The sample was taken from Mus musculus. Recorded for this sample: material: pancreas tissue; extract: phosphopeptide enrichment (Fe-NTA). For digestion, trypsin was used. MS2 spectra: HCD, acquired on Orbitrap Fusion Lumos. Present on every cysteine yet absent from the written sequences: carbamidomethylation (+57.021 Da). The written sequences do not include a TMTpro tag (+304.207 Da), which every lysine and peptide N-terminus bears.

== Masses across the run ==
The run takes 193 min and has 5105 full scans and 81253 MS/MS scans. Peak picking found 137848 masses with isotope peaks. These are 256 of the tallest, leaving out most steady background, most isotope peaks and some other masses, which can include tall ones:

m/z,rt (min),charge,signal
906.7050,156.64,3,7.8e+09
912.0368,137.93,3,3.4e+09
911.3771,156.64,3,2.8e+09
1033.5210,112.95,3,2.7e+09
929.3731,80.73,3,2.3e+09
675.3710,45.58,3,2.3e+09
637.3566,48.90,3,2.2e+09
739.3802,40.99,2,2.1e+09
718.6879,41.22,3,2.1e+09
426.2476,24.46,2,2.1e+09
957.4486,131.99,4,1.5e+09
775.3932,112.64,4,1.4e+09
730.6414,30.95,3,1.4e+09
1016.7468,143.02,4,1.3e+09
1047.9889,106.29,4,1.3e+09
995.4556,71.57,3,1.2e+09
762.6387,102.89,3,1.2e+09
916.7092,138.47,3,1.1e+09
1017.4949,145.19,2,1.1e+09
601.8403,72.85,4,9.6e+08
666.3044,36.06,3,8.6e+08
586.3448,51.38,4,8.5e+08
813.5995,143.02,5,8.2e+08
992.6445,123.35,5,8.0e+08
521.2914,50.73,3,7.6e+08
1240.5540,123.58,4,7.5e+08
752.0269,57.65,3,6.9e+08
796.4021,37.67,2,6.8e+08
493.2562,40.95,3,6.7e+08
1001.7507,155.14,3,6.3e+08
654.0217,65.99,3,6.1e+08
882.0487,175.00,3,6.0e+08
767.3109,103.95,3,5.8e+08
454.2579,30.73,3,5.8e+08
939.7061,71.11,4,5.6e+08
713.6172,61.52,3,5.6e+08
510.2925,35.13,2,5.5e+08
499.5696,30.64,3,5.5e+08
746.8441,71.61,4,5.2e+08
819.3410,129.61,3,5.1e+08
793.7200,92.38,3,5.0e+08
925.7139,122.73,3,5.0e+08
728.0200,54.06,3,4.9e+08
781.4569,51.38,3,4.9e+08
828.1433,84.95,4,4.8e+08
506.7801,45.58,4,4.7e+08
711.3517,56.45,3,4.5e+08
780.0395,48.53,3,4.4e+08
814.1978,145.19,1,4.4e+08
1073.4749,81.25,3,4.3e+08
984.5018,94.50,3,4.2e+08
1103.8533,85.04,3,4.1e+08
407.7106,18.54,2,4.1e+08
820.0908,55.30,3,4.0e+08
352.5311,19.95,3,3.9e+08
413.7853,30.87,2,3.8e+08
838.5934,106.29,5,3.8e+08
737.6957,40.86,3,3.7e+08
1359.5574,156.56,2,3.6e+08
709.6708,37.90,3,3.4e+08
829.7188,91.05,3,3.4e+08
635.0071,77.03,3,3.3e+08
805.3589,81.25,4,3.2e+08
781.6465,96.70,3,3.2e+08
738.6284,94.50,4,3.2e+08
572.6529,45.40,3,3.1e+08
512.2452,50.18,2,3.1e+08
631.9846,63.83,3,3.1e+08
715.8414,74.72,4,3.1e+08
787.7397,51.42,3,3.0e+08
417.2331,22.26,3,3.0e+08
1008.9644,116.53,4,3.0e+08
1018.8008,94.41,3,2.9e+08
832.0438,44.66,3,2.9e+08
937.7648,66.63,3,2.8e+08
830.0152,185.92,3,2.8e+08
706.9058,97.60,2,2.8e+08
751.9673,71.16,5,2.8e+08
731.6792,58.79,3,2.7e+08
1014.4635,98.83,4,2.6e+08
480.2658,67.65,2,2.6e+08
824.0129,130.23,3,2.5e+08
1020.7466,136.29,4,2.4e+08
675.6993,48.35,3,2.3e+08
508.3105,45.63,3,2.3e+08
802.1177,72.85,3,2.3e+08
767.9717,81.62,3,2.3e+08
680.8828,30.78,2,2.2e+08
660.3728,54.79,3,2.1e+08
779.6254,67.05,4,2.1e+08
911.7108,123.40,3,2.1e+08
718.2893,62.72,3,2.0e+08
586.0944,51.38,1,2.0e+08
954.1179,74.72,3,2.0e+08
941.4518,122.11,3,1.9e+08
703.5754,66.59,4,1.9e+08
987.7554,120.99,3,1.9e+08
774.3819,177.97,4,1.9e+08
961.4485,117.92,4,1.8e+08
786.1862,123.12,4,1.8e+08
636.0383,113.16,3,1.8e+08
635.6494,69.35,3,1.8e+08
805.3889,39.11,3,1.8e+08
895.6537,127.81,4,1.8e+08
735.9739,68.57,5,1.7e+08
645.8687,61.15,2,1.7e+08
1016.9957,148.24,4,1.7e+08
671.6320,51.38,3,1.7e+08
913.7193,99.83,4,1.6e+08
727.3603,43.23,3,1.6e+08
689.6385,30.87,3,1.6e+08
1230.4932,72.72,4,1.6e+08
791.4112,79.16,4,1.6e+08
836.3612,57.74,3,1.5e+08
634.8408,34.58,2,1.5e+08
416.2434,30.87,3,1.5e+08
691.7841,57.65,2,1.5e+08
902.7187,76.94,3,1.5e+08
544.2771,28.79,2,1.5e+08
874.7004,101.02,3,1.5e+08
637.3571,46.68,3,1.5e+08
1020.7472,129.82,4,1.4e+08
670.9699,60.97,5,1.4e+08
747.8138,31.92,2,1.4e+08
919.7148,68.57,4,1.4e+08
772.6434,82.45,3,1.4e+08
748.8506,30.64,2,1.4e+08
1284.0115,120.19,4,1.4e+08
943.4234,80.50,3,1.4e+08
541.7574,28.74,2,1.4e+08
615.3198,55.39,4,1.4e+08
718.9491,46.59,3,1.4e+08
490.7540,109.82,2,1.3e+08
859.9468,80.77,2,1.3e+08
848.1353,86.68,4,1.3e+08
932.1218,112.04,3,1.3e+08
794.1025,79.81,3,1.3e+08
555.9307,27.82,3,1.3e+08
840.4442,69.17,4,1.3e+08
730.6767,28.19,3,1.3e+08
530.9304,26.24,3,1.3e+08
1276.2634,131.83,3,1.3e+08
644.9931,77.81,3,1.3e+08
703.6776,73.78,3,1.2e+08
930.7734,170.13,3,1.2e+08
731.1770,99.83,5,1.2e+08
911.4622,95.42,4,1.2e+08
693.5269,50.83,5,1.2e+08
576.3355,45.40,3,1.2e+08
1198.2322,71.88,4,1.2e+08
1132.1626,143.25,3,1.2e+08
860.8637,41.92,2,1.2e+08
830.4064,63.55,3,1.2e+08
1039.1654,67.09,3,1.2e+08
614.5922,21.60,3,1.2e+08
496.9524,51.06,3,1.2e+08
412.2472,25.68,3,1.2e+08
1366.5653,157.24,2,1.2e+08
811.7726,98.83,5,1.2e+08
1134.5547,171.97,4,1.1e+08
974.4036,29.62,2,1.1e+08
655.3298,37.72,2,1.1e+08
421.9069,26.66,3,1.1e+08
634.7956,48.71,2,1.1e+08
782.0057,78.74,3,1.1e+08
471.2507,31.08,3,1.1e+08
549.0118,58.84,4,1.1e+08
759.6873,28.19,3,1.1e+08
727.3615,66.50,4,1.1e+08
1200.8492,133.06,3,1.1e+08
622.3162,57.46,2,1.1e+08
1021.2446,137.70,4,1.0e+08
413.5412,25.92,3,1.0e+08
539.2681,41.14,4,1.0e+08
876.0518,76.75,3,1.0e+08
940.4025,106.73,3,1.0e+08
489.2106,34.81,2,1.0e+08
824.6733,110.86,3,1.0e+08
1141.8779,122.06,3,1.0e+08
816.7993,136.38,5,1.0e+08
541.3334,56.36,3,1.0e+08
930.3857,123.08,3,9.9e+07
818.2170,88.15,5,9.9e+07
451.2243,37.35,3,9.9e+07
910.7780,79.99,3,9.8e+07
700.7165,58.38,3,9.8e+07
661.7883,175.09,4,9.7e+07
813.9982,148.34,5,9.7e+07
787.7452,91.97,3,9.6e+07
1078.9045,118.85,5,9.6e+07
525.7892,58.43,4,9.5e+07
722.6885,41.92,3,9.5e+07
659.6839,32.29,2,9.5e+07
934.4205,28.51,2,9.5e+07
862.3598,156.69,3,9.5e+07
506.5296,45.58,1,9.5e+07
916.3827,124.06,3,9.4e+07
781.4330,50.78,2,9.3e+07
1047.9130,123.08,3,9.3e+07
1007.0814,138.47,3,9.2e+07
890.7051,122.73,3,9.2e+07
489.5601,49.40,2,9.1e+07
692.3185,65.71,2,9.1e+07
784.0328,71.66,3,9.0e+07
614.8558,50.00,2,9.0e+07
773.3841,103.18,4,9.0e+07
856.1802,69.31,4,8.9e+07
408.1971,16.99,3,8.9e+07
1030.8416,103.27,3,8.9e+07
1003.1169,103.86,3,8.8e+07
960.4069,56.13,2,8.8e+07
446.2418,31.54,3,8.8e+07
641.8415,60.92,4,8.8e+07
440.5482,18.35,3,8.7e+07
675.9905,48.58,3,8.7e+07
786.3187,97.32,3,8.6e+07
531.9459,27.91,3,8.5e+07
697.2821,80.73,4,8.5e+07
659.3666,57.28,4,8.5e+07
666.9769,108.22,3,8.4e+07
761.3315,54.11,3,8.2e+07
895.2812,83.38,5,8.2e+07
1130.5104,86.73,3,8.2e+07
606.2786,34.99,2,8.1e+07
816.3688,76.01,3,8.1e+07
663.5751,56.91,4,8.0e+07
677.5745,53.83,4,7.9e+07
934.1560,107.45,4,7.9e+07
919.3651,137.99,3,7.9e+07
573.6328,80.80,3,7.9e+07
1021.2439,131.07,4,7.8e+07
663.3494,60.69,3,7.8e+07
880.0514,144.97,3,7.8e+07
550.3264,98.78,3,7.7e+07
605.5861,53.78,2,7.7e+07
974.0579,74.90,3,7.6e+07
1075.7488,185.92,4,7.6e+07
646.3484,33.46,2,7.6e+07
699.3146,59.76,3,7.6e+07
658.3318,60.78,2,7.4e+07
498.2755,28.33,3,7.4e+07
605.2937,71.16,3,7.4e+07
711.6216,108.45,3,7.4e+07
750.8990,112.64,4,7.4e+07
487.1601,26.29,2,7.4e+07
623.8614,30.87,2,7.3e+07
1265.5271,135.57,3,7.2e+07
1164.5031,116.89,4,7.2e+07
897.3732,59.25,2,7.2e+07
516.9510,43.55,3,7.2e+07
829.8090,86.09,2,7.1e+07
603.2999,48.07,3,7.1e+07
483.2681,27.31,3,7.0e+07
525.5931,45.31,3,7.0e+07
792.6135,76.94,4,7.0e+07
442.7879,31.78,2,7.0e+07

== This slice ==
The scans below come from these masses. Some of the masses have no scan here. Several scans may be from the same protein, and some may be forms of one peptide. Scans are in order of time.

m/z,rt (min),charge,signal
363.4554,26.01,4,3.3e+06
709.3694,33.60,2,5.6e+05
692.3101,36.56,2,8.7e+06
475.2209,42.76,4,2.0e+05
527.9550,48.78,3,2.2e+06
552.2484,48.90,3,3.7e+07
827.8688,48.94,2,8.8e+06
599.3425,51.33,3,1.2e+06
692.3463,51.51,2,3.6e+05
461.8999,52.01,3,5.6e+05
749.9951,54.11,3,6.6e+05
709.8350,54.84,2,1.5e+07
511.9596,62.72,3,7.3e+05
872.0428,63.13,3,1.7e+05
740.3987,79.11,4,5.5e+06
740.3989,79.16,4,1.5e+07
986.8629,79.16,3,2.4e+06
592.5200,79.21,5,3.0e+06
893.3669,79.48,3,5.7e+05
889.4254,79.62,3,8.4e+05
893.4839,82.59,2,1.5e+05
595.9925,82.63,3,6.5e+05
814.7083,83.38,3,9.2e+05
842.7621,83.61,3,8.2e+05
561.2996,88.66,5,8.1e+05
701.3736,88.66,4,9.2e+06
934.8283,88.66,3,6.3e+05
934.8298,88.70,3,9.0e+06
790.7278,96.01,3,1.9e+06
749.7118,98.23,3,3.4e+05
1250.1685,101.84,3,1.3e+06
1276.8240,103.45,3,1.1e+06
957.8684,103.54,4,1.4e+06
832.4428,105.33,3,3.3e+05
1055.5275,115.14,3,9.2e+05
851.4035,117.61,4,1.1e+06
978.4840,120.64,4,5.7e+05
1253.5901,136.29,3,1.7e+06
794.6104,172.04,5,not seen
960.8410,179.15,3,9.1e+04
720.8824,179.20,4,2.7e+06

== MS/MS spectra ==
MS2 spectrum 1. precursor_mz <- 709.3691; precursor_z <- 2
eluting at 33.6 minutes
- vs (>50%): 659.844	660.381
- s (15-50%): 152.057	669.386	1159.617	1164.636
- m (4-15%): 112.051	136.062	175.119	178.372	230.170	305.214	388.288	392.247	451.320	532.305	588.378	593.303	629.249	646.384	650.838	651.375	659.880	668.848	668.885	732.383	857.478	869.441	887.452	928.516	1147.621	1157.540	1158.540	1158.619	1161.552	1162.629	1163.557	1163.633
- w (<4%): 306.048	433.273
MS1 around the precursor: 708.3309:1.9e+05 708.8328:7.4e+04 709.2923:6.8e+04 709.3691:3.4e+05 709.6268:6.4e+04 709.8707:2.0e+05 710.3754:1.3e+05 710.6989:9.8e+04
Match: SAS(+79.97)AEHK
Certainty: 0.99
From: TRAF3-interacting protein 1 (Traf3ip1, Q149C2)
Fragment assignments: 305.214 intact tag | 392.247 b1 | 451.320 y1 | 532.305 b3-H3PO4 | 588.378 y2 | 660.381 parent-H3PO4++ | 732.383 b5-H3PO4 | 857.478 y5-H3PO4 | 869.441 b6-H3PO4 | 928.516 y6-H3PO4

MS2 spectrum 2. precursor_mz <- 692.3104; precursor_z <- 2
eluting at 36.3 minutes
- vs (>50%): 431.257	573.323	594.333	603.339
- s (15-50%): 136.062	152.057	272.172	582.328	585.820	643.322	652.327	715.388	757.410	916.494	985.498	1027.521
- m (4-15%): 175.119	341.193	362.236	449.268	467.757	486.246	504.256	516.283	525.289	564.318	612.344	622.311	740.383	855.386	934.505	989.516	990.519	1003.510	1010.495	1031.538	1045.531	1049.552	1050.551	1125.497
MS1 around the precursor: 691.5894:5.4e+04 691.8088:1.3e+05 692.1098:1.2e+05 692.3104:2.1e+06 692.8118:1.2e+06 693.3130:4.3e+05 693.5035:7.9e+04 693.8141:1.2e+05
Match: GS(+79.97)PRYS(+79.97)PR
Certainty: 0.99
From: Serine/arginine-rich splicing factor 1 (Srsf1, Q6PDM2)
Fragment assignments: 175.119 y1 | 272.172 y2 | 341.193 y3-H3PO4 | 362.236 b1 | 431.257 b2-H3PO4 | 504.256 y4-H3PO4 | 643.322 parent-H3PO4++ | 757.410 y6-H3PO4 | 855.386 y6

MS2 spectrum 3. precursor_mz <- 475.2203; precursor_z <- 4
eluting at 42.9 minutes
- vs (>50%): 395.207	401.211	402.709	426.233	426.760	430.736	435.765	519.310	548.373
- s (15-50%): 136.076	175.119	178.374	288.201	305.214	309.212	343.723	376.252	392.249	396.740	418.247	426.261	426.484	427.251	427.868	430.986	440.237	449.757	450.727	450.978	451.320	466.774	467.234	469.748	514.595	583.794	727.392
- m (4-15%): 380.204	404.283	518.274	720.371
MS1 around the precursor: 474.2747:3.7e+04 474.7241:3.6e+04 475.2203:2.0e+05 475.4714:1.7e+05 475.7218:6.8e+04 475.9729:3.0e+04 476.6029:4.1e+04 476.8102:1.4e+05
Match: VDGPRS(+79.97)PSYGRS(+79.97)R
Certainty: 0.60
Close rivals: VDGPRS(+79.97)PS(+79.97)YGRSR, 0.25
From: Serine/arginine-rich splicing factor 1 (Srsf1, Q6PDM2)
Fragment assignments under the best match: 136.076 imm(Y) | 175.119 y1 | 305.214 intact tag | 402.709 y7-H3PO4++ | 404.283 b1 | 449.757 b6-H3PO4++ | 450.727 parent-H3PO4++++ | 450.978 parent-H3PO4++++ iso1 | 519.310 b2

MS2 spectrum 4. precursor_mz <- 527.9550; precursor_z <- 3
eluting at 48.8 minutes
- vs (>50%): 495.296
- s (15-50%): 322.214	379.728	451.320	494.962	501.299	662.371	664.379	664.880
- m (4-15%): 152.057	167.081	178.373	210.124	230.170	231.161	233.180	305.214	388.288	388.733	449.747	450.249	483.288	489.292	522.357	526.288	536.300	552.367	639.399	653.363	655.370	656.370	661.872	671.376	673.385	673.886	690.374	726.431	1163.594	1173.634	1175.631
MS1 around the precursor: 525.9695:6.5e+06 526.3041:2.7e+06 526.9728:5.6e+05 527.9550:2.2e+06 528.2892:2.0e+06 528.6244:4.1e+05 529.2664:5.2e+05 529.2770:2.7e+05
Match: RLS(+79.97)DSSTK
Certainty: 0.99
From: Rab11 family-interacting protein 1 (Rab11fip1, E9Q8L9)
Fragment assignments: 231.161 b1++ | 305.214 intact tag | 322.214 b3-H3PO4++ | 379.728 b4-H3PO4++ | 451.320 y1 | 495.296 parent-H3PO4+++ | 552.367 y2 | 639.399 y3 | 726.431 y4

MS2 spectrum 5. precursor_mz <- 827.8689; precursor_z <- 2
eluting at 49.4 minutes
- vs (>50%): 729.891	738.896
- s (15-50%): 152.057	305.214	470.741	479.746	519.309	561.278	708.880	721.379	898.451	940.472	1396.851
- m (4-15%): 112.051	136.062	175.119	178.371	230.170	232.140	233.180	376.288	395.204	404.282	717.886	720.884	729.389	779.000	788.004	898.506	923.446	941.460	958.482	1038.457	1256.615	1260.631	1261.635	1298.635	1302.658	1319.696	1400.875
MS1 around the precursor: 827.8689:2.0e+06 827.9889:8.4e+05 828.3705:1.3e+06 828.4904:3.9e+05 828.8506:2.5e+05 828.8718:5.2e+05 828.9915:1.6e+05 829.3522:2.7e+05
Match: VDGPRS(+79.97)PS(+79.97)YGR
Certainty: 0.99
From: Serine/arginine-rich splicing factor 1 (Srsf1, Q6PDM2)
Fragment assignments: 175.119 y1 | 232.140 y2 | 305.214 intact tag | 376.288 a1 | 395.204 y3 | 404.282 b1 | 519.309 b2 | 561.278 y5-H3PO4 | 898.506 b6-H3PO4 | 1038.457 y9-H3PO4

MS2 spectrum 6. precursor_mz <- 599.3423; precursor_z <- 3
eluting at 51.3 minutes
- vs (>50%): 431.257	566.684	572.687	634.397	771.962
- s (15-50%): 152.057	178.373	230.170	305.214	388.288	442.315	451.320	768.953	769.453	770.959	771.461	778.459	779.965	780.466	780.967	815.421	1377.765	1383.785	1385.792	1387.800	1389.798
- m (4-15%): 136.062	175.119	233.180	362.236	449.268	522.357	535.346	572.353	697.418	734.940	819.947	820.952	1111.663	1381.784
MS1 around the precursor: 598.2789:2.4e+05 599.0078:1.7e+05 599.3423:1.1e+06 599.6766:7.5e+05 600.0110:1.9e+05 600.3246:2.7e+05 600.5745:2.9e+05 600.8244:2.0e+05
Match: GS(+79.97)PTADKK
Certainty: 0.90
Close rivals: GSPT(+79.97)ADKK, 0.05
From: Isoform 2 of Zinc finger protein DPF3 (Dpf3, P58269-2) (or a close relative)
Fragment assignments under the best match: 305.214 intact tag | 362.236 b1 | 431.257 b2-H3PO4 | 442.315 y2++ | 451.320 y1 | 535.346 y4++ | 566.684 parent-H3PO4+++ | 634.397 y6++ | 815.421 b6-H3PO4

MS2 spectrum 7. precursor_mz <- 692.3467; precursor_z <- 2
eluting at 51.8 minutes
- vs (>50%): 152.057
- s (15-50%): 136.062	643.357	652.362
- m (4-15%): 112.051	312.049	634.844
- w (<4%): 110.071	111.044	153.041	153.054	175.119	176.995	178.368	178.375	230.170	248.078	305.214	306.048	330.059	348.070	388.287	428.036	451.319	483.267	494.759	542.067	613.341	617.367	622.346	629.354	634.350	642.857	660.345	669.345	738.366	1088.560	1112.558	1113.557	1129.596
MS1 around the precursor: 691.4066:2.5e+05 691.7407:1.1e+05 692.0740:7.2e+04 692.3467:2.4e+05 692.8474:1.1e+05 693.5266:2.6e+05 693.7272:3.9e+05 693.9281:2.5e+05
Match: SRS(+79.97)WPGGPR
Certainty: 0.70
Close rivals: S(+79.97)RSWPGGPR, 0.30
From: Prostate tumor-overexpressed gene 1 protein homolog (Ptov1, Q91VU8)
Fragment assignments under the best match: 175.119 y1 | 305.214 intact tag | 483.267 y5 | 617.367 b3-H3PO4 | 643.357 parent-H3PO4++ | 669.345 y6 | 738.366 y7-H3PO4

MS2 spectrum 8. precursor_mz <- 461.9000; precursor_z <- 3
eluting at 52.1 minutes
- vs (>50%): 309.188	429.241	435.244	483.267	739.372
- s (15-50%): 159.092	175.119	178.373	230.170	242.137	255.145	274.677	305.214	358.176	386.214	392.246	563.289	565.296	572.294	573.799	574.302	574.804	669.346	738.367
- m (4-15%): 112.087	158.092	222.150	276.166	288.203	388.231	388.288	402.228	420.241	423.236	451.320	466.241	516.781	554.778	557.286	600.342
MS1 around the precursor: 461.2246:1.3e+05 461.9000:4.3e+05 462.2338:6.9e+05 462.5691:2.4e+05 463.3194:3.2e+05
Match: SRS(+79.97)WPGGPR
Certainty: 0.99
From: Prostate tumor-overexpressed gene 1 protein homolog (Ptov1, Q91VU8)
Fragment assignments: 112.087 imm(R-NH3) | 158.092 y1-NH3 | 159.092 imm(W) | 175.119 y1 | 242.137 y5++ | 255.145 y2-NH3 | 274.677 b2++ | 305.214 intact tag | 309.188 b3-H3PO4++ | 358.176 b3++ | 386.214 y4 | 392.246 b1 | 402.228 b4-H3PO4++ | 429.241 parent-H3PO4+++ | 466.241 y5-NH3 | 483.267 y5 | 669.346 y6 | 738.367 y7-H3PO4

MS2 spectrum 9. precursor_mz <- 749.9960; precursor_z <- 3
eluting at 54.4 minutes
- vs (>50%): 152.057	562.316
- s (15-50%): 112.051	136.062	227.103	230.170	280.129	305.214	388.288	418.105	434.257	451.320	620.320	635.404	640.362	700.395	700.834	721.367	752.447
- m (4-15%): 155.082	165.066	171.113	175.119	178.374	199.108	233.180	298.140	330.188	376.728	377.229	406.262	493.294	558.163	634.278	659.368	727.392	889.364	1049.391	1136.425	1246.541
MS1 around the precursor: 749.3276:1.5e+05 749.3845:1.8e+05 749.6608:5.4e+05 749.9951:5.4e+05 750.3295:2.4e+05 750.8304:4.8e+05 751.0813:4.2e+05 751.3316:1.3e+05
Match: TSFSQEQSCDS(-18.01)AGEGSER
Certainty: 0.35
Close rivals: anything else, 0.65
From: Rho GTPase-activating protein 12 (Arhgap12, Q8C0D4), if the peptide is right
Fragment assignments: 175.119 y1 | 280.129 y5-H2O++ | 305.214 intact tag | 406.262 b1 | 493.294 b2 | 634.278 y6 | 640.362 b3 | 727.392 b4 | 889.364 y9 | 1049.391 y10 | 1136.425 y11

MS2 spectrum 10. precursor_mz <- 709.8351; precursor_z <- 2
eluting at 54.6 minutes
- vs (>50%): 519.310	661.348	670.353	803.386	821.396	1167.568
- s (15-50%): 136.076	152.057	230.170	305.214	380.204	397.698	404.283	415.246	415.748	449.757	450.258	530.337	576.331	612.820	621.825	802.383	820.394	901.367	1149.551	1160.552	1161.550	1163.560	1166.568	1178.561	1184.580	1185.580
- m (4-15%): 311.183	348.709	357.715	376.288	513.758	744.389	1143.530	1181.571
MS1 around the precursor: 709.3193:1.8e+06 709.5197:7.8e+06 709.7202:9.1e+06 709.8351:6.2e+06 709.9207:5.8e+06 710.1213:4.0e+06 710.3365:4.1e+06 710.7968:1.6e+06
Match: VDGPRS(+79.97)PSYG
Certainty: 0.95
From: Serine/arginine-rich splicing factor 1 (Srsf1, Q6PDM2)
Fragment assignments: 136.076 imm(Y) | 305.214 intact tag | 311.183 int(GPR) | 376.288 a1 | 404.283 b1 | 415.246 b5++ | 449.757 b6-H3PO4++ | 519.310 b2 | 576.331 b3 | 802.383 y8-H3PO4 | 1163.560 b8-NH3

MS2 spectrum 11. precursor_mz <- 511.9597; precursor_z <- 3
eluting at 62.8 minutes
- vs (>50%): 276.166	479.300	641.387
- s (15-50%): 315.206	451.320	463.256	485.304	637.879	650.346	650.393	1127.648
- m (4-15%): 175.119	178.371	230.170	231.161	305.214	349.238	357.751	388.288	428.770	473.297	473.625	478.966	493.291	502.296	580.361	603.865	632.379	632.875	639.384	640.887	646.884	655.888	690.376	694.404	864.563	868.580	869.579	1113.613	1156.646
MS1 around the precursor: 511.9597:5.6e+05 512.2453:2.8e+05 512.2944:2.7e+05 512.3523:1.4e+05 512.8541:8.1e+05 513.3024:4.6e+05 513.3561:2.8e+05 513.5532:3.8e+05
Match: RVS(+79.97)INEK
Certainty: 0.90
From: cAMP-dependent protein kinase catalytic subunit alpha (Prkaca, P05132)
Fragment assignments: 231.161 b1++ | 305.214 intact tag | 315.206 b3-H3PO4++ | 428.770 b5-H3PO4++ | 451.320 y1 | 479.300 parent-H3PO4+++ | 493.291 b6-H3PO4++ | 580.361 y2 | 694.404 y3

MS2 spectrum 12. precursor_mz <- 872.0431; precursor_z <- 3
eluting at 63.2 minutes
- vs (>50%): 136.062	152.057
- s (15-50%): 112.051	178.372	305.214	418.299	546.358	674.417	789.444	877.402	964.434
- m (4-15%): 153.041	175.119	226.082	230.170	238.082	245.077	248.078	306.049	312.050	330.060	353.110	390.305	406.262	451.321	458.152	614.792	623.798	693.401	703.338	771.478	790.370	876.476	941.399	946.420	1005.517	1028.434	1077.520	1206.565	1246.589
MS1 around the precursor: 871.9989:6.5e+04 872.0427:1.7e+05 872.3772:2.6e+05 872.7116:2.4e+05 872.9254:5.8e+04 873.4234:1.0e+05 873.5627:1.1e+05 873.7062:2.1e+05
Match: IQQDSES(+79.97)GDELSSSSTEQM(+15.99)R
Certainty: 0.98
From: Rho GTPase-activating protein 12 (Arhgap12, Q8C0D4)
Fragment assignments: 175.119 y1 | 305.214 intact tag | 390.305 a1 | 418.299 b1 | 546.358 b2 | 674.417 b3 | 703.338 y6-CH4SO | 789.444 b4 | 790.370 y7-CH4SO | 876.476 b5 | 877.402 y8-CH4SO | 941.399 y8 | 964.434 y9-CH4SO | 1005.517 b6 | 1028.434 y9 | 1077.520 y10-CH4SO | 1206.565 y11-CH4SO | 1246.589 b9-H3PO4

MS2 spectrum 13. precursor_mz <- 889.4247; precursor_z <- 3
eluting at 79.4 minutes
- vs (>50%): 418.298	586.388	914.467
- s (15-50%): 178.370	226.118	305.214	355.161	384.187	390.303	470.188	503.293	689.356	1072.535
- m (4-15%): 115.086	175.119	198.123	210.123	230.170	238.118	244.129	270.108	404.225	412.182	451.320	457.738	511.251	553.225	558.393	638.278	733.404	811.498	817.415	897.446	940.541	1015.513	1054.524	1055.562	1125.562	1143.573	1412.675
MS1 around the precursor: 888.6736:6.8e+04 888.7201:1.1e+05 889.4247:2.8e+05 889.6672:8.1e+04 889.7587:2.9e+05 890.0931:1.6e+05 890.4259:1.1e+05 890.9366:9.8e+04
Match: LPAPQEDTAS(+79.97)EAGTPQGEVQTR
Certainty: 0.85
Close rivals: LPAPQEDT(+79.97)ASEAGTPQGEVQTR, 0.15
From: RNA-binding protein Raly (Raly, Q64012)
Fragment assignments under the best match: 175.119 y1 | 198.123 int(PQ-CO) | 226.118 int(PQ) | 305.214 intact tag | 355.161 int(PQE) | 384.187 int(GTPQ) | 390.303 a1 | 404.225 y3 | 412.182 int(PQGE) | 418.298 b1 | 457.738 y8++ | 470.188 int(PQED) | 503.293 y4 | 511.251 int(PQGEV) | 558.393 a3 | 586.388 b3 | 638.278 int(PAPQED) | 689.356 y6 | 811.498 b5 | 817.415 y7 | 897.446 y8-NH3 | 914.467 y8 | 940.541 b6 | 1015.513 y9 | 1054.524 y10-H2O | 1055.562 b7 | 1072.535 y10 | 1125.562 y11-H2O | 1143.573 y11 | 1412.675 y14-H3PO4

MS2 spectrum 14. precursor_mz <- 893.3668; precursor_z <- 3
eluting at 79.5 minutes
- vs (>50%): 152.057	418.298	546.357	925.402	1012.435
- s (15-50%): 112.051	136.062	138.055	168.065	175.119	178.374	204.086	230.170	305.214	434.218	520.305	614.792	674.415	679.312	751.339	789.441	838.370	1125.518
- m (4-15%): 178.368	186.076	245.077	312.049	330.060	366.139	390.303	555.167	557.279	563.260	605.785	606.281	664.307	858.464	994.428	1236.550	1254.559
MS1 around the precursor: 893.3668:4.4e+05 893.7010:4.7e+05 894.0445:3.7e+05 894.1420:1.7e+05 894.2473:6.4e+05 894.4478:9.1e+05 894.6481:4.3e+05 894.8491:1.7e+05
Compared with scan 12, this peptide measures about 63.97 Da heavier. Recurring here: that scan's b1, b2, b3, b4 and y1.
Match: IQQDS(+79.97)ES(+79.97)GDELSSSSTEQMR
Certainty: 0.99
From: Rho GTPase-activating protein 12 (Arhgap12, Q8C0D4)
Fragment assignments: 175.119 y1 | 245.077 int(DE) | 305.214 intact tag | 390.303 a1 | 418.298 b1 | 434.218 y3 | 546.357 b2 | 563.260 y4 | 664.307 y5 | 674.415 b3 | 751.339 y6 | 789.441 b4 | 838.370 y7 | 858.464 b5-H3PO4 | 925.402 y8 | 994.428 y9-H2O | 1012.435 y9 | 1125.518 y10 | 1236.550 y11-H2O | 1254.559 y11

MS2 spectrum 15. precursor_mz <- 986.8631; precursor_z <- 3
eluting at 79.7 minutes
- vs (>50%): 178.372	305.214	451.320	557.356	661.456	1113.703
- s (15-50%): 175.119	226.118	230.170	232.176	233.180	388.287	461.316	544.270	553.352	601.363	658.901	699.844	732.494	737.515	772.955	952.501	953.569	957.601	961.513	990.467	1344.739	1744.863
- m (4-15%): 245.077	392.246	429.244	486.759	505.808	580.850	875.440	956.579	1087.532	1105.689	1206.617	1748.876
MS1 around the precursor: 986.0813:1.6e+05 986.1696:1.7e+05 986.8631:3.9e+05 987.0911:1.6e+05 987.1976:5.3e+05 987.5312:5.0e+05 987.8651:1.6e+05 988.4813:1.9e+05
Match: RKPDQT(+79.97)LDEDDPGAAPLK
Certainty: 0.90
From: Basigin (Bsg, P18572)
Fragment assignments: 226.118 int(PGA) | 305.214 intact tag | 451.320 y1 | 461.316 b1 | 553.352 b4++ | 658.901 b6-H3PO4++ | 661.456 y3 | 732.494 y4 | 772.955 b8-H3PO4++ | 952.501 b11-H3PO4++ | 957.601 y7 | 1105.689 b4

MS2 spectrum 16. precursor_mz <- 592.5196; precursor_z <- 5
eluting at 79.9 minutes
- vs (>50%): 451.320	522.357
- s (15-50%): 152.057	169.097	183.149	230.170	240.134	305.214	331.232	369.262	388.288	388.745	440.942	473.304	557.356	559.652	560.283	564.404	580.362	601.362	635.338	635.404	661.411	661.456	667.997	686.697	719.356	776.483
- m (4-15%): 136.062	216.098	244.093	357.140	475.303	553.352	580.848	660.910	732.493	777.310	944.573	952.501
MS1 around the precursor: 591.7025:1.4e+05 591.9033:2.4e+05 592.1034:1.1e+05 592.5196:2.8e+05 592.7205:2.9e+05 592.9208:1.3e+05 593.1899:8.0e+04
Same neutral mass as scan 15, in a different charge state and at about the same time. Shared peaks include scan 15's b4++, y1, y3 and y4.
Match: RKPDQT(+79.97)LDEDDPGAAPLK
Certainty: 0.90
From: Basigin (Bsg, P18572)
Fragment assignments: 240.134 int(AAP) | 305.214 intact tag | 331.232 y3++ | 451.320 y1 | 553.352 b4++ | 564.404 y2 | 661.456 y3 | 667.997 b11+++ | 719.356 b13+++ | 732.493 y4 | 952.501 b11-H3PO4++

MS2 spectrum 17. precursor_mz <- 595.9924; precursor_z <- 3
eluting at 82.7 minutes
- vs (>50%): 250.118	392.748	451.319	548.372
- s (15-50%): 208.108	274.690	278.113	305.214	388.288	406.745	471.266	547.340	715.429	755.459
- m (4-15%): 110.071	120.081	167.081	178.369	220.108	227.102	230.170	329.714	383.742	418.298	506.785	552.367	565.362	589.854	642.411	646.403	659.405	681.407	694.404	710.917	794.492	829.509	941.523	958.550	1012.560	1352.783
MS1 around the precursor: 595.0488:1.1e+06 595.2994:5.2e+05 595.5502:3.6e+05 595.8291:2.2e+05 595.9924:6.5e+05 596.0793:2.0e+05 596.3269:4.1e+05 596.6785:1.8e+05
Match: LEVS(+79.97)PEAQPK
Certainty: 0.99
From: Rab11 family-interacting protein 1 (Rab11fip1, E9Q8L9)
Fragment assignments: 274.690 y2++ | 305.214 intact tag | 418.298 b1 | 451.319 y1 | 547.340 b2 | 548.372 y2 | 646.403 b3 | 659.405 y3-NH3 | 715.429 b4-H3PO4 | 941.523 b6-H3PO4 | 1012.560 b7-H3PO4

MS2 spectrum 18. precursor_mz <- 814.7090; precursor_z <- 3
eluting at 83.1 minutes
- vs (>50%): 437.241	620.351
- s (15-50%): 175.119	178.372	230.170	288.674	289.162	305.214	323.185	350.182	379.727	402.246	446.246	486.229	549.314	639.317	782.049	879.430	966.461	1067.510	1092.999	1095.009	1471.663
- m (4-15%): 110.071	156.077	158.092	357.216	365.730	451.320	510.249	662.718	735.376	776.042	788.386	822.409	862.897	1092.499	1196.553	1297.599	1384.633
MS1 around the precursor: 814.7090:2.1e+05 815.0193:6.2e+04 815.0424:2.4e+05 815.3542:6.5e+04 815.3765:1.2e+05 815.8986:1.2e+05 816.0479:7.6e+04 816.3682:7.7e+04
Match: RDS(+79.97)LDSSTETSGSDAFLGGR
Certainty: 0.99
From: TBC1 domain family, member 30 (Tbc1d30, A0A1W2P853)
Fragment assignments: 158.092 y1-NH3 | 175.119 y1 | 288.674 b2++ | 289.162 y3 | 305.214 intact tag | 323.185 b3-H3PO4++ | 379.727 b4-H3PO4++ | 402.246 y4 | 437.241 b5-H3PO4++ | 486.229 b5++ | 549.314 y5 | 620.351 y6 | 639.317 b9-H3PO4++ | 735.376 y7 | 782.049 parent-H3PO4+++ | 822.409 y8 | 862.897 b14-H3PO4++ | 879.430 y9 | 966.461 y10 | 1067.510 y11 | 1196.553 y12 | 1297.599 y13 | 1384.633 y14 | 1471.663 y15

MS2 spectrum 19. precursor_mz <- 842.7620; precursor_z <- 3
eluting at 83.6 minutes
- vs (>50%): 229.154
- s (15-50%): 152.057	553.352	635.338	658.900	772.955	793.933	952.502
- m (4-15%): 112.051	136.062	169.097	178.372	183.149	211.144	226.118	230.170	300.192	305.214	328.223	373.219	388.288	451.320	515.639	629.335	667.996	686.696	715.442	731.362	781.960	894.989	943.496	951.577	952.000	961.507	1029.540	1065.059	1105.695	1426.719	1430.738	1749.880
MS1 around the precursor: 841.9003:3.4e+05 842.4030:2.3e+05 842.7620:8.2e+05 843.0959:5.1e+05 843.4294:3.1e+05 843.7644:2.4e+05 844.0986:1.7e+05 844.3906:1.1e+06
Relative to scan 16, this peptide measures about 432.30 Da lighter. Recurring here: scan 16's b4++. Shifted by that mass: scan 16's y3 to 229.154 (y2 here), y4 to 300.192 (y3 here).
Match: RKPDQT(+79.97)LDEDDPGAAPL
Certainty: 0.99
From: Basigin (Bsg, P18572)
Fragment assignments: 169.097 int(AP) | 211.144 y2-H2O | 226.118 int(PGA) | 229.154 y2 | 300.192 y3 | 305.214 intact tag | 553.352 b4++ | 658.900 b6-H3PO4++ | 715.442 b7-H3PO4++ | 772.955 b8-H3PO4++ | 894.989 b10-H3PO4++ | 952.502 b11-H3PO4++ | 1029.540 b13-H3PO4++ | 1065.059 b14-H3PO4++ | 1105.695 b4

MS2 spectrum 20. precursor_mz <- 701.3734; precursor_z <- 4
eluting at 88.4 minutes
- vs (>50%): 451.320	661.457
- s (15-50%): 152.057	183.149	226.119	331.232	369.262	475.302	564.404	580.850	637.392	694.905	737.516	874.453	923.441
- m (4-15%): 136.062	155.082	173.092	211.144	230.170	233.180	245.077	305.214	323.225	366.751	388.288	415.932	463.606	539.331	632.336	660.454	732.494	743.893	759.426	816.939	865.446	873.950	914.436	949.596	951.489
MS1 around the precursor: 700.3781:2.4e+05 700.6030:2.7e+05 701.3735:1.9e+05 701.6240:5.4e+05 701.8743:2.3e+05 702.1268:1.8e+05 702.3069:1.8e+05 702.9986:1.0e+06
Compared with scan 16, this peptide measures about 156.10 Da lighter. The peaks in common include that scan's y1, y2, y3, y3++ and y4. Shifted by that mass, divided by the ion's charge: that scan's b4++ to 475.302 (b3++ here).
Match: KPDQT(+79.97)LDEDDPGAAPLK
Certainty: 0.99
From: Basigin (Bsg, P18572)
Fragment assignments: 155.082 int(PG) | 183.149 int(PL-CO) | 211.144 int(PL) | 226.119 int(PGA) | 245.077 int(DE) | 305.214 intact tag | 331.232 y3++ | 366.751 y4++ | 369.262 b1++ | 451.320 y1 | 475.302 b3++ | 539.331 b4++ | 564.404 y2 | 580.850 b5-H3PO4++ | 637.392 b6-H3PO4++ | 661.457 y3 | 694.905 b7-H3PO4++ | 732.494 y4 | 737.516 b1 | 743.893 b7++ | 759.426 b8-H3PO4++ | 816.939 b9-H3PO4++ | 874.453 b10-H3PO4++ | 914.436 b10-H2O++ | 923.441 b10++ | 949.596 b3 | 951.489 b12-H3PO4++

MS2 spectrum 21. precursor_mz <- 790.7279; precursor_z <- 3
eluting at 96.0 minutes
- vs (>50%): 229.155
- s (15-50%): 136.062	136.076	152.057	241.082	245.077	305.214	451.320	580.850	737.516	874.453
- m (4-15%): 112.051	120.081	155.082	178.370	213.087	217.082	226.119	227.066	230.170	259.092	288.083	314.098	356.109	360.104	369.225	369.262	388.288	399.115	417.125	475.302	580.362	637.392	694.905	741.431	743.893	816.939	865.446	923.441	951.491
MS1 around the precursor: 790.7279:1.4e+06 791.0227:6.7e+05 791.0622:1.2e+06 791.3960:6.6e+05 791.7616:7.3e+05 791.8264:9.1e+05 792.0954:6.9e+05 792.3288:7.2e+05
Against scan 20, the neutral mass is about 432.30 Da lighter. The peaks in common include that scan's b1, b1++, b3++, b7++ and b10++. Shifted by that mass: that scan's y3 to 229.155 (y2 here).
Match: KPDQT(+79.97)LDEDDPGAAPL
Certainty: 0.99
From: Basigin (Bsg, P18572)
Fragment assignments: 155.082 int(PG) | 213.087 int(PD) | 217.082 int(DE-CO) | 226.119 int(PGA) | 227.066 int(DE-H2O) | 229.155 y2 | 245.077 int(DE) | 305.214 intact tag | 360.104 int(DED) | 369.262 b1++ | 475.302 b3++ | 580.850 b5-H3PO4++ | 637.392 b6-H3PO4++ | 694.905 b7-H3PO4++ | 737.516 b1 | 743.893 b7++ | 816.939 b9-H3PO4++ | 874.453 b10-H3PO4++ | 923.441 b10++ | 951.491 b12-H3PO4++

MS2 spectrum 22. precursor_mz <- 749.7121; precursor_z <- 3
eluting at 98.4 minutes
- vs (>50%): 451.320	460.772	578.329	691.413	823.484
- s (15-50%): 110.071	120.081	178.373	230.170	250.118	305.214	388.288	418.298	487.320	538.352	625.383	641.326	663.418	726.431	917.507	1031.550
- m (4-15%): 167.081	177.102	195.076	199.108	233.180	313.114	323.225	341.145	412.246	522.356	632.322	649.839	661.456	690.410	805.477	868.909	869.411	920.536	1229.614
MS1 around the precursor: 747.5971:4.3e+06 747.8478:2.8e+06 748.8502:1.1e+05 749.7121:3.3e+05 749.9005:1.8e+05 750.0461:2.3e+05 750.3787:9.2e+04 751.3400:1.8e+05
Match: LCLPENES(+79.97)PPTSSK
Certainty: 0.99
From: Rho GTPase-activating protein 12 (Arhgap12, Q8C0D4)
Fragment assignments: 199.108 int(PT) | 305.214 intact tag | 341.145 int(PEN) | 412.246 y5++ | 418.298 b1 | 451.320 y1 | 460.772 y6++ | 538.352 y2 | 578.329 b2 | 625.383 y3 | 663.418 a3 | 691.413 b3 | 726.431 y4 | 805.477 y5-H2O | 823.484 y5 | 917.507 b5 | 920.536 y6 | 1031.550 b6 | 1229.614 b8-H3PO4

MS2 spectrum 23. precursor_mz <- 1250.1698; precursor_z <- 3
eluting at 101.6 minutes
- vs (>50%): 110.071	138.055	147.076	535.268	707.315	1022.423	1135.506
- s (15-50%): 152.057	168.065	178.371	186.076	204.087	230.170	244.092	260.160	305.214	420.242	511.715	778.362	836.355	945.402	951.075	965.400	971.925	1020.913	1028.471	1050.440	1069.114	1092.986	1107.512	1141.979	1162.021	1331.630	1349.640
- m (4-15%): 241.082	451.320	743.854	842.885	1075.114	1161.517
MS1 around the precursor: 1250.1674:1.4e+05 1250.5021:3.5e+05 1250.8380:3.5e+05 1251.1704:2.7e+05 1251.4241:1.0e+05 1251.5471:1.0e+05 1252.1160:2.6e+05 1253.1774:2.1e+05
Match: DDGDEEGLLTHS(+79.97)EEELEHSQDT(+79.97)DAEDGALQ
Certainty: 0.50
Close rivals: DDGDEEGLLTHS(+79.97)EEELEHS(+79.97)QDTDAEDGALQ, 0.45
From: RNA-binding protein Raly (Raly, Q64012)
Fragment assignments under the best match: 110.071 imm(H) | 147.076 y1 | 244.092 int(QD) | 260.160 y2 | 305.214 intact tag | 420.242 b1 | 535.268 b2 | 707.315 b4 | 743.854 b11++ | 778.362 b12-H3PO4++ | 836.355 b5 | 842.885 b13-H3PO4++ | 965.400 b6 | 971.925 b15-H3PO4++ | 1020.913 b15++ | 1022.423 b7 | 1028.471 b16-H3PO4++ | 1092.986 b17-H3PO4++ | 1107.512 a8 | 1135.506 b8 | 1141.979 b17++ | 1161.517 b18-H3PO4++ | 1162.021 b18-H3PO4++ iso1 | 1331.630 b10-H2O | 1349.640 b10

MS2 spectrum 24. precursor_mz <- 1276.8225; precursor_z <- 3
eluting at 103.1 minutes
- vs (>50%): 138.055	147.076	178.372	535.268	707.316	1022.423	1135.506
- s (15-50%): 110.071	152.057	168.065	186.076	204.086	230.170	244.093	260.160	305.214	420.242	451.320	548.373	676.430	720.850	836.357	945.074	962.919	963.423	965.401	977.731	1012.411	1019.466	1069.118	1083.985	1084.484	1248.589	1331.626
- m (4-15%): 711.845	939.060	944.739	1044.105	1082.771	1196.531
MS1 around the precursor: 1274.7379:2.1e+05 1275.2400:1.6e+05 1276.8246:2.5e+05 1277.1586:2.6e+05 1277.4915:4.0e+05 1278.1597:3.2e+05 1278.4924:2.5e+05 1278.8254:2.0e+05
Match: DDGDEEGLLT(+79.97)HS(+79.97)EEELEHS(+79.97)QDTDAEDGALQ
Certainty: 0.30
Close rivals: DDGDEEGLLTHS(+79.97)EEELEHS(+79.97)QDT(+79.97)DAEDGALQ, 0.25; DDGDEEGLLT(+79.97)HS(+79.97)EEELEHSQDT(+79.97)DAEDGALQ, 0.15; DDGDEEGLLT(+79.97)HSEEELEHS(+79.97)QDT(+79.97)DAEDGALQ, 0.10; anything else, 0.20
From: RNA-binding protein Raly (Raly, Q64012)
Fragment assignments under the best match: 110.071 imm(H) | 147.076 y1 | 244.093 int(QD) | 260.160 y2 | 305.214 intact tag | 420.242 b1 | 535.268 b2 | 707.316 b4 | 836.357 b5 | 965.401 b6 | 1022.423 b7 | 1135.506 b8 | 1248.589 b9 | 1331.626 b10-H3PO4

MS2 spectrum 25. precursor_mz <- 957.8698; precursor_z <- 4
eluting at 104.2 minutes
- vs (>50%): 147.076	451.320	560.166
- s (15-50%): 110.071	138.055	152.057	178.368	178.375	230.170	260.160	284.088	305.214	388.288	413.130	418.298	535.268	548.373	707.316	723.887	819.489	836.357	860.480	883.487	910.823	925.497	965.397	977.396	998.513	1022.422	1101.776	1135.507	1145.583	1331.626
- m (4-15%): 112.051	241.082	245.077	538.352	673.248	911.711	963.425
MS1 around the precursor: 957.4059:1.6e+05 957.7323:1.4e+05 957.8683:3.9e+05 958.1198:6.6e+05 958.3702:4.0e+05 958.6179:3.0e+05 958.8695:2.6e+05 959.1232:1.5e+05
Match: DDGDEEGLLT(+79.97)HS(+79.97)EEELEHS(+79.97)QDTDAEDGALQ
Certainty: 0.35
Close rivals: DDGDEEGLLTHS(+79.97)EEELEHS(+79.97)QDT(+79.97)DAEDGALQ, 0.20; DDGDEEGLLT(+79.97)HS(+79.97)EEELEHSQDT(+79.97)DAEDGALQ, 0.15; DDGDEEGLLT(+79.97)HSEEELEHS(+79.97)QDT(+79.97)DAEDGALQ, 0.15; anything else, 0.15
From: RNA-binding protein Raly (Raly, Q64012)
Fragment assignments under the best match: 110.071 imm(H) | 147.076 y1 | 260.160 y2 | 305.214 intact tag | 535.268 b2 | 707.316 b4 | 836.357 b5 | 965.397 b6 | 1022.422 b7 | 1135.507 b8 | 1331.626 b10-H3PO4

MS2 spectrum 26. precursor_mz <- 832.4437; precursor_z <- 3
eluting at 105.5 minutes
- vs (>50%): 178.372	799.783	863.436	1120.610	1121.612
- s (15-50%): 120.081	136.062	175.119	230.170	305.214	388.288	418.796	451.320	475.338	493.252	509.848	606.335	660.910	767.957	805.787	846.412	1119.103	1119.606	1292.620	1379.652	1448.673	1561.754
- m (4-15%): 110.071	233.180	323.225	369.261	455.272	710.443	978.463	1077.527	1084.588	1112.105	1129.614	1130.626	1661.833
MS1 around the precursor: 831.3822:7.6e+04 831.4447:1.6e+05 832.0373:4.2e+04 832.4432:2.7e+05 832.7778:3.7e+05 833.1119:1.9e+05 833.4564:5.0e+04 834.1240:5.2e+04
Match: KVIS(+79.97)SSQVDQEIGFNR
Certainty: 0.98
From: E3 ubiquitin-protein ligase Praja-2 (Pja2, Q80U04)
Fragment assignments: 120.081 imm(F) | 175.119 y1 | 305.214 intact tag | 369.261 b1++ | 418.796 b2++ | 475.338 b3++ | 493.252 y4 | 509.848 b4-H3PO4++ | 606.335 y5 | 660.910 b7-H3PO4++ | 710.443 b8-H3PO4++ | 767.957 b9-H3PO4++ | 799.783 parent-H3PO4+++ | 846.412 y7-NH3 | 863.436 y7 | 978.463 y8 | 1077.527 y9 | 1292.620 y11 | 1379.652 y12 | 1448.673 y13-H3PO4 | 1561.754 y14-H3PO4

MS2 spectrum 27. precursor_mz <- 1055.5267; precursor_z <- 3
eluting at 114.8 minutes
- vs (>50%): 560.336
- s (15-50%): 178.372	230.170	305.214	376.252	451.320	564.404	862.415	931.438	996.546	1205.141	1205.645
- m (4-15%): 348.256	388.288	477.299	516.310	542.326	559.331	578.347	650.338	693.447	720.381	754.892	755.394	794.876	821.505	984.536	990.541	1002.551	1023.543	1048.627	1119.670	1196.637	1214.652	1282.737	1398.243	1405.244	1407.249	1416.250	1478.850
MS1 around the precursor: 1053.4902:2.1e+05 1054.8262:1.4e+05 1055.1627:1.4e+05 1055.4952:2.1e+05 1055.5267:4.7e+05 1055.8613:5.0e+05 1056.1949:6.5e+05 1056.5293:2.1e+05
Match: ATT(+79.97)PPNQGRPDS(+79.97)PVYANLQELK
Certainty: 0.98
From: Rho GTPase-activating protein 12 (Arhgap12, Q8C0D4)
Fragment assignments: 305.214 intact tag | 348.256 a1 | 376.252 b1 | 451.320 y1 | 477.299 b2 | 516.310 y6-NH3++ | 560.336 y7++ | 564.404 y2 | 650.338 int(PPNQGR) | 693.447 y3 | 794.876 b12-H3PO4++ | 821.505 y4 | 996.546 b7-H3PO4 | 1048.627 y6 | 1119.670 y7 | 1205.141 y19-H3PO4++ | 1205.645 y19-H3PO4++ iso1 | 1282.737 y8 | 1478.850 y10

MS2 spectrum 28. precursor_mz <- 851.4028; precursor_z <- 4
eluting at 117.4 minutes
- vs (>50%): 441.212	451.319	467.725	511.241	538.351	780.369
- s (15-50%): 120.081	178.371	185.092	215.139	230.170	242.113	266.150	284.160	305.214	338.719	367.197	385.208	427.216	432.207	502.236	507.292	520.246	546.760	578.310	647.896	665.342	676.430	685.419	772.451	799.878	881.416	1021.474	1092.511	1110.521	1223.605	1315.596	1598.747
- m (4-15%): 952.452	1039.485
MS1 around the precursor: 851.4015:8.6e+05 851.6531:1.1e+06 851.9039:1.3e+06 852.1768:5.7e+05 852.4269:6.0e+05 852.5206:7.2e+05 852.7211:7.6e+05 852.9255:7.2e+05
Match: DSASDTASAIVPSVTPSVDS(+79.97)DDESFSK
Certainty: 0.70
Close rivals: DSASDTASAIVPSVTPS(+79.97)VDSDDESFSK, 0.20
From: Rab11 family-interacting protein 1 (Rab11fip1, E9Q8L9)
Fragment assignments under the best match: 120.081 imm(F) | 185.092 int(PS) | 266.150 int(VPS-H2O) | 284.160 int(VPS) | 305.214 intact tag | 385.208 int(PSVT) | 451.319 y1 | 538.351 y2 | 578.310 b3 | 665.342 b4 | 685.419 y3 | 772.451 y4 | 780.369 b5 | 799.878 y12-H3PO4++ | 881.416 b6 | 952.452 b7 | 1021.474 b8-H2O | 1039.485 b8 | 1092.511 b9-H2O | 1110.521 b9 | 1223.605 b10 | 1315.596 y9-H3PO4 | 1598.747 y12-H3PO4

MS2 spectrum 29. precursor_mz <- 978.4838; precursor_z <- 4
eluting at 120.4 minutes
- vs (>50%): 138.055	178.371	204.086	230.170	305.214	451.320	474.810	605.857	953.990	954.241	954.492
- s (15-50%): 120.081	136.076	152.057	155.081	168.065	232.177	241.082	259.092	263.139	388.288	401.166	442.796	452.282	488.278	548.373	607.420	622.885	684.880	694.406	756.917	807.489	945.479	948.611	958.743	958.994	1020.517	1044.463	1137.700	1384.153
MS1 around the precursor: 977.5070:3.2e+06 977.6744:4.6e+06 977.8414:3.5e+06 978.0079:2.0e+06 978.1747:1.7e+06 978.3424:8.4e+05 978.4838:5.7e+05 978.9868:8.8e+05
Match: FKGPGDTSNFDDYEEEEIRVS(+79.97)INEK
Certainty: 0.80
Close rivals: FKGPGDTSNFDDY(+79.97)EEEEIRVSINEK, 0.10
From: cAMP-dependent protein kinase catalytic subunit alpha (Prkaca, P05132)
Fragment assignments under the best match: 120.081 imm(F) | 136.076 imm(Y) | 305.214 intact tag | 442.796 b2++ | 451.320 y1 | 452.282 b1 | 605.857 b6++ | 622.885 y8-H3PO4++ | 694.406 y3 | 756.917 b9++ | 807.489 y4 | 945.479 b12++ | 953.990 parent-H3PO4++++ | 954.241 parent-H3PO4++++ iso1 | 954.492 parent-H3PO4++++ iso2

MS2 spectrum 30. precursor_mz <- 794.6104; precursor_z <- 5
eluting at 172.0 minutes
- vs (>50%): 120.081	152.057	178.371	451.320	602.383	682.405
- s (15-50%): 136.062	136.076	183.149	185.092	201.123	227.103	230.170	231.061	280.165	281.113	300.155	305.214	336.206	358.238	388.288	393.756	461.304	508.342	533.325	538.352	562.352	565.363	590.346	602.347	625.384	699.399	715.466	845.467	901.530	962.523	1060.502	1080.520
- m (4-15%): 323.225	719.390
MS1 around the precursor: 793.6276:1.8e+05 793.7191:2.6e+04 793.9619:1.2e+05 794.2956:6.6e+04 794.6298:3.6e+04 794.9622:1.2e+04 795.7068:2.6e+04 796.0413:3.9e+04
Match: SPIIADLS(+79.97)LSLPSIPEVASDDERVDEVGDGGK
Certainty: 0.25
Close rivals: SPIIADLSLSLPSIPEVAS(+79.97)DDERVDEVGDGGK, 0.20; SPIIADLSLS(+79.97)LPSIPEVASDDERVDEVGDGGK, 0.05; anything else, 0.50
From: Rab11 family-interacting protein 1 (Rab11fip1, E9Q8L9), if the peptide is right
Fragment assignments under the best match: 300.155 int(IAD) | 305.214 intact tag | 451.320 y1 | 461.304 a2 | 508.342 y2 | 565.363 y3 | 602.383 b3 | 715.466 b4 | 901.530 b6 | 1080.520 y18-H2O++

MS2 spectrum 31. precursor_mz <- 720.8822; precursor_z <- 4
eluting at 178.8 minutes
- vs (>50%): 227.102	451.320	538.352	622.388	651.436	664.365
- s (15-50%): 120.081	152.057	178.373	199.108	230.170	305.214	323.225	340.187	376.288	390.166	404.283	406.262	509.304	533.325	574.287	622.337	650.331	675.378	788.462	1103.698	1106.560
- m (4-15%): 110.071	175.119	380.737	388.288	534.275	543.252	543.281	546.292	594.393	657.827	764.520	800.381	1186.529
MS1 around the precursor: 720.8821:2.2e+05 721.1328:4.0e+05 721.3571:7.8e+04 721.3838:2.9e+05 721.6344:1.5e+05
Match: TWT(+79.97)LCGTPEYLAPEIILSK
Certainty: 0.90
From: cAMP-dependent protein kinase catalytic subunit alpha (Prkaca, P05132) (or a close relative)
Fragment assignments: 305.214 intact tag | 340.187 int(PEI) | 390.166 int(PEY) | 406.262 b1 | 451.320 y1 | 538.352 y2 | 574.287 int(PEYLA) | 651.436 y3 | 675.378 b3-H3PO4 | 764.520 y4 | 788.462 b4-H3PO4 | 1103.698 y7 | 1106.560 b7-H3PO4 | 1186.529 b7-H2O

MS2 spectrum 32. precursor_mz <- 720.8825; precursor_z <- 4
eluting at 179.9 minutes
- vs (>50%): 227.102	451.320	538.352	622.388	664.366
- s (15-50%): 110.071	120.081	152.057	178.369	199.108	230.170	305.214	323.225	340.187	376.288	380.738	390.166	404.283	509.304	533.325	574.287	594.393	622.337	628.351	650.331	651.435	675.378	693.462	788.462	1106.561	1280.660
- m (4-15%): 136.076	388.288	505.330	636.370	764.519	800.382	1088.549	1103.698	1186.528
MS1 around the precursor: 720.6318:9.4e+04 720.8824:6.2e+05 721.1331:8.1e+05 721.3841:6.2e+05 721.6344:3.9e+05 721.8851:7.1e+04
Same precursor as scan 31. The peaks in common include that scan's y1, y2, y3, y4 and y7.
Match: TWT(+79.97)LCGTPEYLAPEIILSK
Certainty: 0.60
Close rivals: T(+79.97)WTLCGTPEYLAPEIILSK, 0.25; anything else, 0.15
From: cAMP-dependent protein kinase catalytic subunit alpha (Prkaca, P05132) (or a close relative)
Fragment assignments under the best match: 136.076 imm(Y) | 305.214 intact tag | 340.187 int(PEI) | 390.166 int(PEY) | 451.320 y1 | 538.352 y2 | 574.287 int(PEYLA) | 651.435 y3 | 675.378 b3-H3PO4 | 764.519 y4 | 788.462 b4-H3PO4 | 1103.698 y7 | 1106.561 b7-H3PO4 | 1186.528 b7-H2O

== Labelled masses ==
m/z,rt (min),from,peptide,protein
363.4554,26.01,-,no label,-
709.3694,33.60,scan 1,SAS(+79.97)AEHK,Traf3ip1
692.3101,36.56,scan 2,GS(+79.97)PRYS(+79.97)PR,Srsf1
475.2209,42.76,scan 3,VDGPRS(+79.97)PSYGRS(+79.97)R (site uncertain),Srsf1
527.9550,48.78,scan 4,RLS(+79.97)DSSTK,Rab11fip1
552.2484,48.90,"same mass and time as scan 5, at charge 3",VDGPRS(+79.97)PS(+79.97)YGR,Srsf1
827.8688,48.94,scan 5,VDGPRS(+79.97)PS(+79.97)YGR,Srsf1
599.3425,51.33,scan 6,GS(+79.97)PTADKK (site uncertain),Dpf3 (or a close relative)
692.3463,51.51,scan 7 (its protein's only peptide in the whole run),SRS(+79.97)WPGGPR (site uncertain),Ptov1 (rests on one peptide)
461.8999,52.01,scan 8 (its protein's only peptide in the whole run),SRS(+79.97)WPGGPR,Ptov1 (rests on one peptide)
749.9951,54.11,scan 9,TSFSQEQSCDS(-18.01)AGEGSER (only a guess),"Arhgap12, if the peptide is right"
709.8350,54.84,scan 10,VDGPRS(+79.97)PSYG,Srsf1
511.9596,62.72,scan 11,RVS(+79.97)INEK,Prkaca
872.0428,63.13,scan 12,IQQDSES(+79.97)GDELSSSSTEQM(+15.99)R,Arhgap12
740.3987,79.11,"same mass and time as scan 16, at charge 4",RKPDQT(+79.97)LDEDDPGAAPLK,Bsg
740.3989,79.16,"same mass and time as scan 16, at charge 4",RKPDQT(+79.97)LDEDDPGAAPLK,Bsg
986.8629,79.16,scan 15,RKPDQT(+79.97)LDEDDPGAAPLK,Bsg
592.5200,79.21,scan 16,RKPDQT(+79.97)LDEDDPGAAPLK,Bsg
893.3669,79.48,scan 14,IQQDS(+79.97)ES(+79.97)GDELSSSSTEQMR,Arhgap12
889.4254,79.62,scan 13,LPAPQEDTAS(+79.97)EAGTPQGEVQTR (site uncertain),Raly
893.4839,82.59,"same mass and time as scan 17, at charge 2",LEVS(+79.97)PEAQPK,Rab11fip1
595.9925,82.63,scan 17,LEVS(+79.97)PEAQPK,Rab11fip1
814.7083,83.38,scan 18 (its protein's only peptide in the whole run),RDS(+79.97)LDSSTETSGSDAFLGGR,Tbc1d30 (rests on one peptide)
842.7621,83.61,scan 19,RKPDQT(+79.97)LDEDDPGAAPL,Bsg
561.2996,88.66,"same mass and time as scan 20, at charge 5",KPDQT(+79.97)LDEDDPGAAPLK,Bsg
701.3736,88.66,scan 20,KPDQT(+79.97)LDEDDPGAAPLK,Bsg
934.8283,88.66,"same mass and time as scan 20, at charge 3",KPDQT(+79.97)LDEDDPGAAPLK,Bsg
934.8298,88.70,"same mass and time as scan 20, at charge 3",KPDQT(+79.97)LDEDDPGAAPLK,Bsg
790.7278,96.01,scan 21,KPDQT(+79.97)LDEDDPGAAPL,Bsg
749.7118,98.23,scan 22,LCLPENES(+79.97)PPTSSK,Arhgap12
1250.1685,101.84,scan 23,DDGDEEGLLTHS(+79.97)EEELEHSQDT(+79.97)DAEDGALQ (site uncertain),Raly
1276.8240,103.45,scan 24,DDGDEEGLLT(+79.97)HS(+79.97)EEELEHS(+79.97)QDTDAEDGALQ (site uncertain),Raly
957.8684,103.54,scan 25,DDGDEEGLLT(+79.97)HS(+79.97)EEELEHS(+79.97)QDTDAEDGALQ (site uncertain),Raly
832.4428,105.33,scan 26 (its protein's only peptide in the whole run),KVIS(+79.97)SSQVDQEIGFNR,Pja2 (rests on one peptide)
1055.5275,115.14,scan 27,ATT(+79.97)PPNQGRPDS(+79.97)PVYANLQELK,Arhgap12
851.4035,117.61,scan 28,DSASDTASAIVPSVTPSVDS(+79.97)DDESFSK (site uncertain),Rab11fip1
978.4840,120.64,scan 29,FKGPGDTSNFDDYEEEEIRVS(+79.97)INEK (site uncertain),Prkaca
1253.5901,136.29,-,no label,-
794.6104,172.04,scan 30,SPIIADLS(+79.97)LSLPSIPEVASDDERVDEVGDGGK (only a guess),"Rab11fip1, if the peptide is right"
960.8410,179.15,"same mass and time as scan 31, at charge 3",TWT(+79.97)LCGTPEYLAPEIILSK,Prkaca (or a close relative)
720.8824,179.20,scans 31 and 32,TWT(+79.97)LCGTPEYLAPEIILSK,Prkaca (or a close relative)

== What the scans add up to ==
- Scans 2, 3, 5 and 10: 4 peptides of Serine/arginine-rich splicing factor 1 (Srsf1, Q6PDM2). These scans cover residues 194-206 and 233-240 of its 248 residues.
- Scans 4, 17 and 28: 3 peptides of Rab11 family-interacting protein 1 (Rab11fip1, E9Q8L9). These scans cover residues 185-211, 381-388 and 538-547 of its 1166 residues. Scan 30 may belong here too.
- Scans 11, 29, 31 and 32: 3 peptides of cAMP-dependent protein kinase catalytic subunit alpha (Prkaca, P05132). These scans cover residues 196-214 and 319-343 of its 351 residues. 1 of the peptides could also come from a close relative.
- Scans 12, 14, 22 and 27: 3 peptides of Rho GTPase-activating protein 12 (Arhgap12, Q8C0D4). These scans cover residues 207-248 and 437-450 of its 838 residues. Scan 9 may belong here too.
- Scans 13, 23, 24 and 25: 2 peptides of RNA-binding protein Raly (Raly, Q64012). These scans cover residues 261-312 of its 312 residues.
- Scans 15, 16, 19, 20 and 21: 4 peptides of Basigin (Bsg, P18572). These scans cover residues 353-370 of its 389 residues.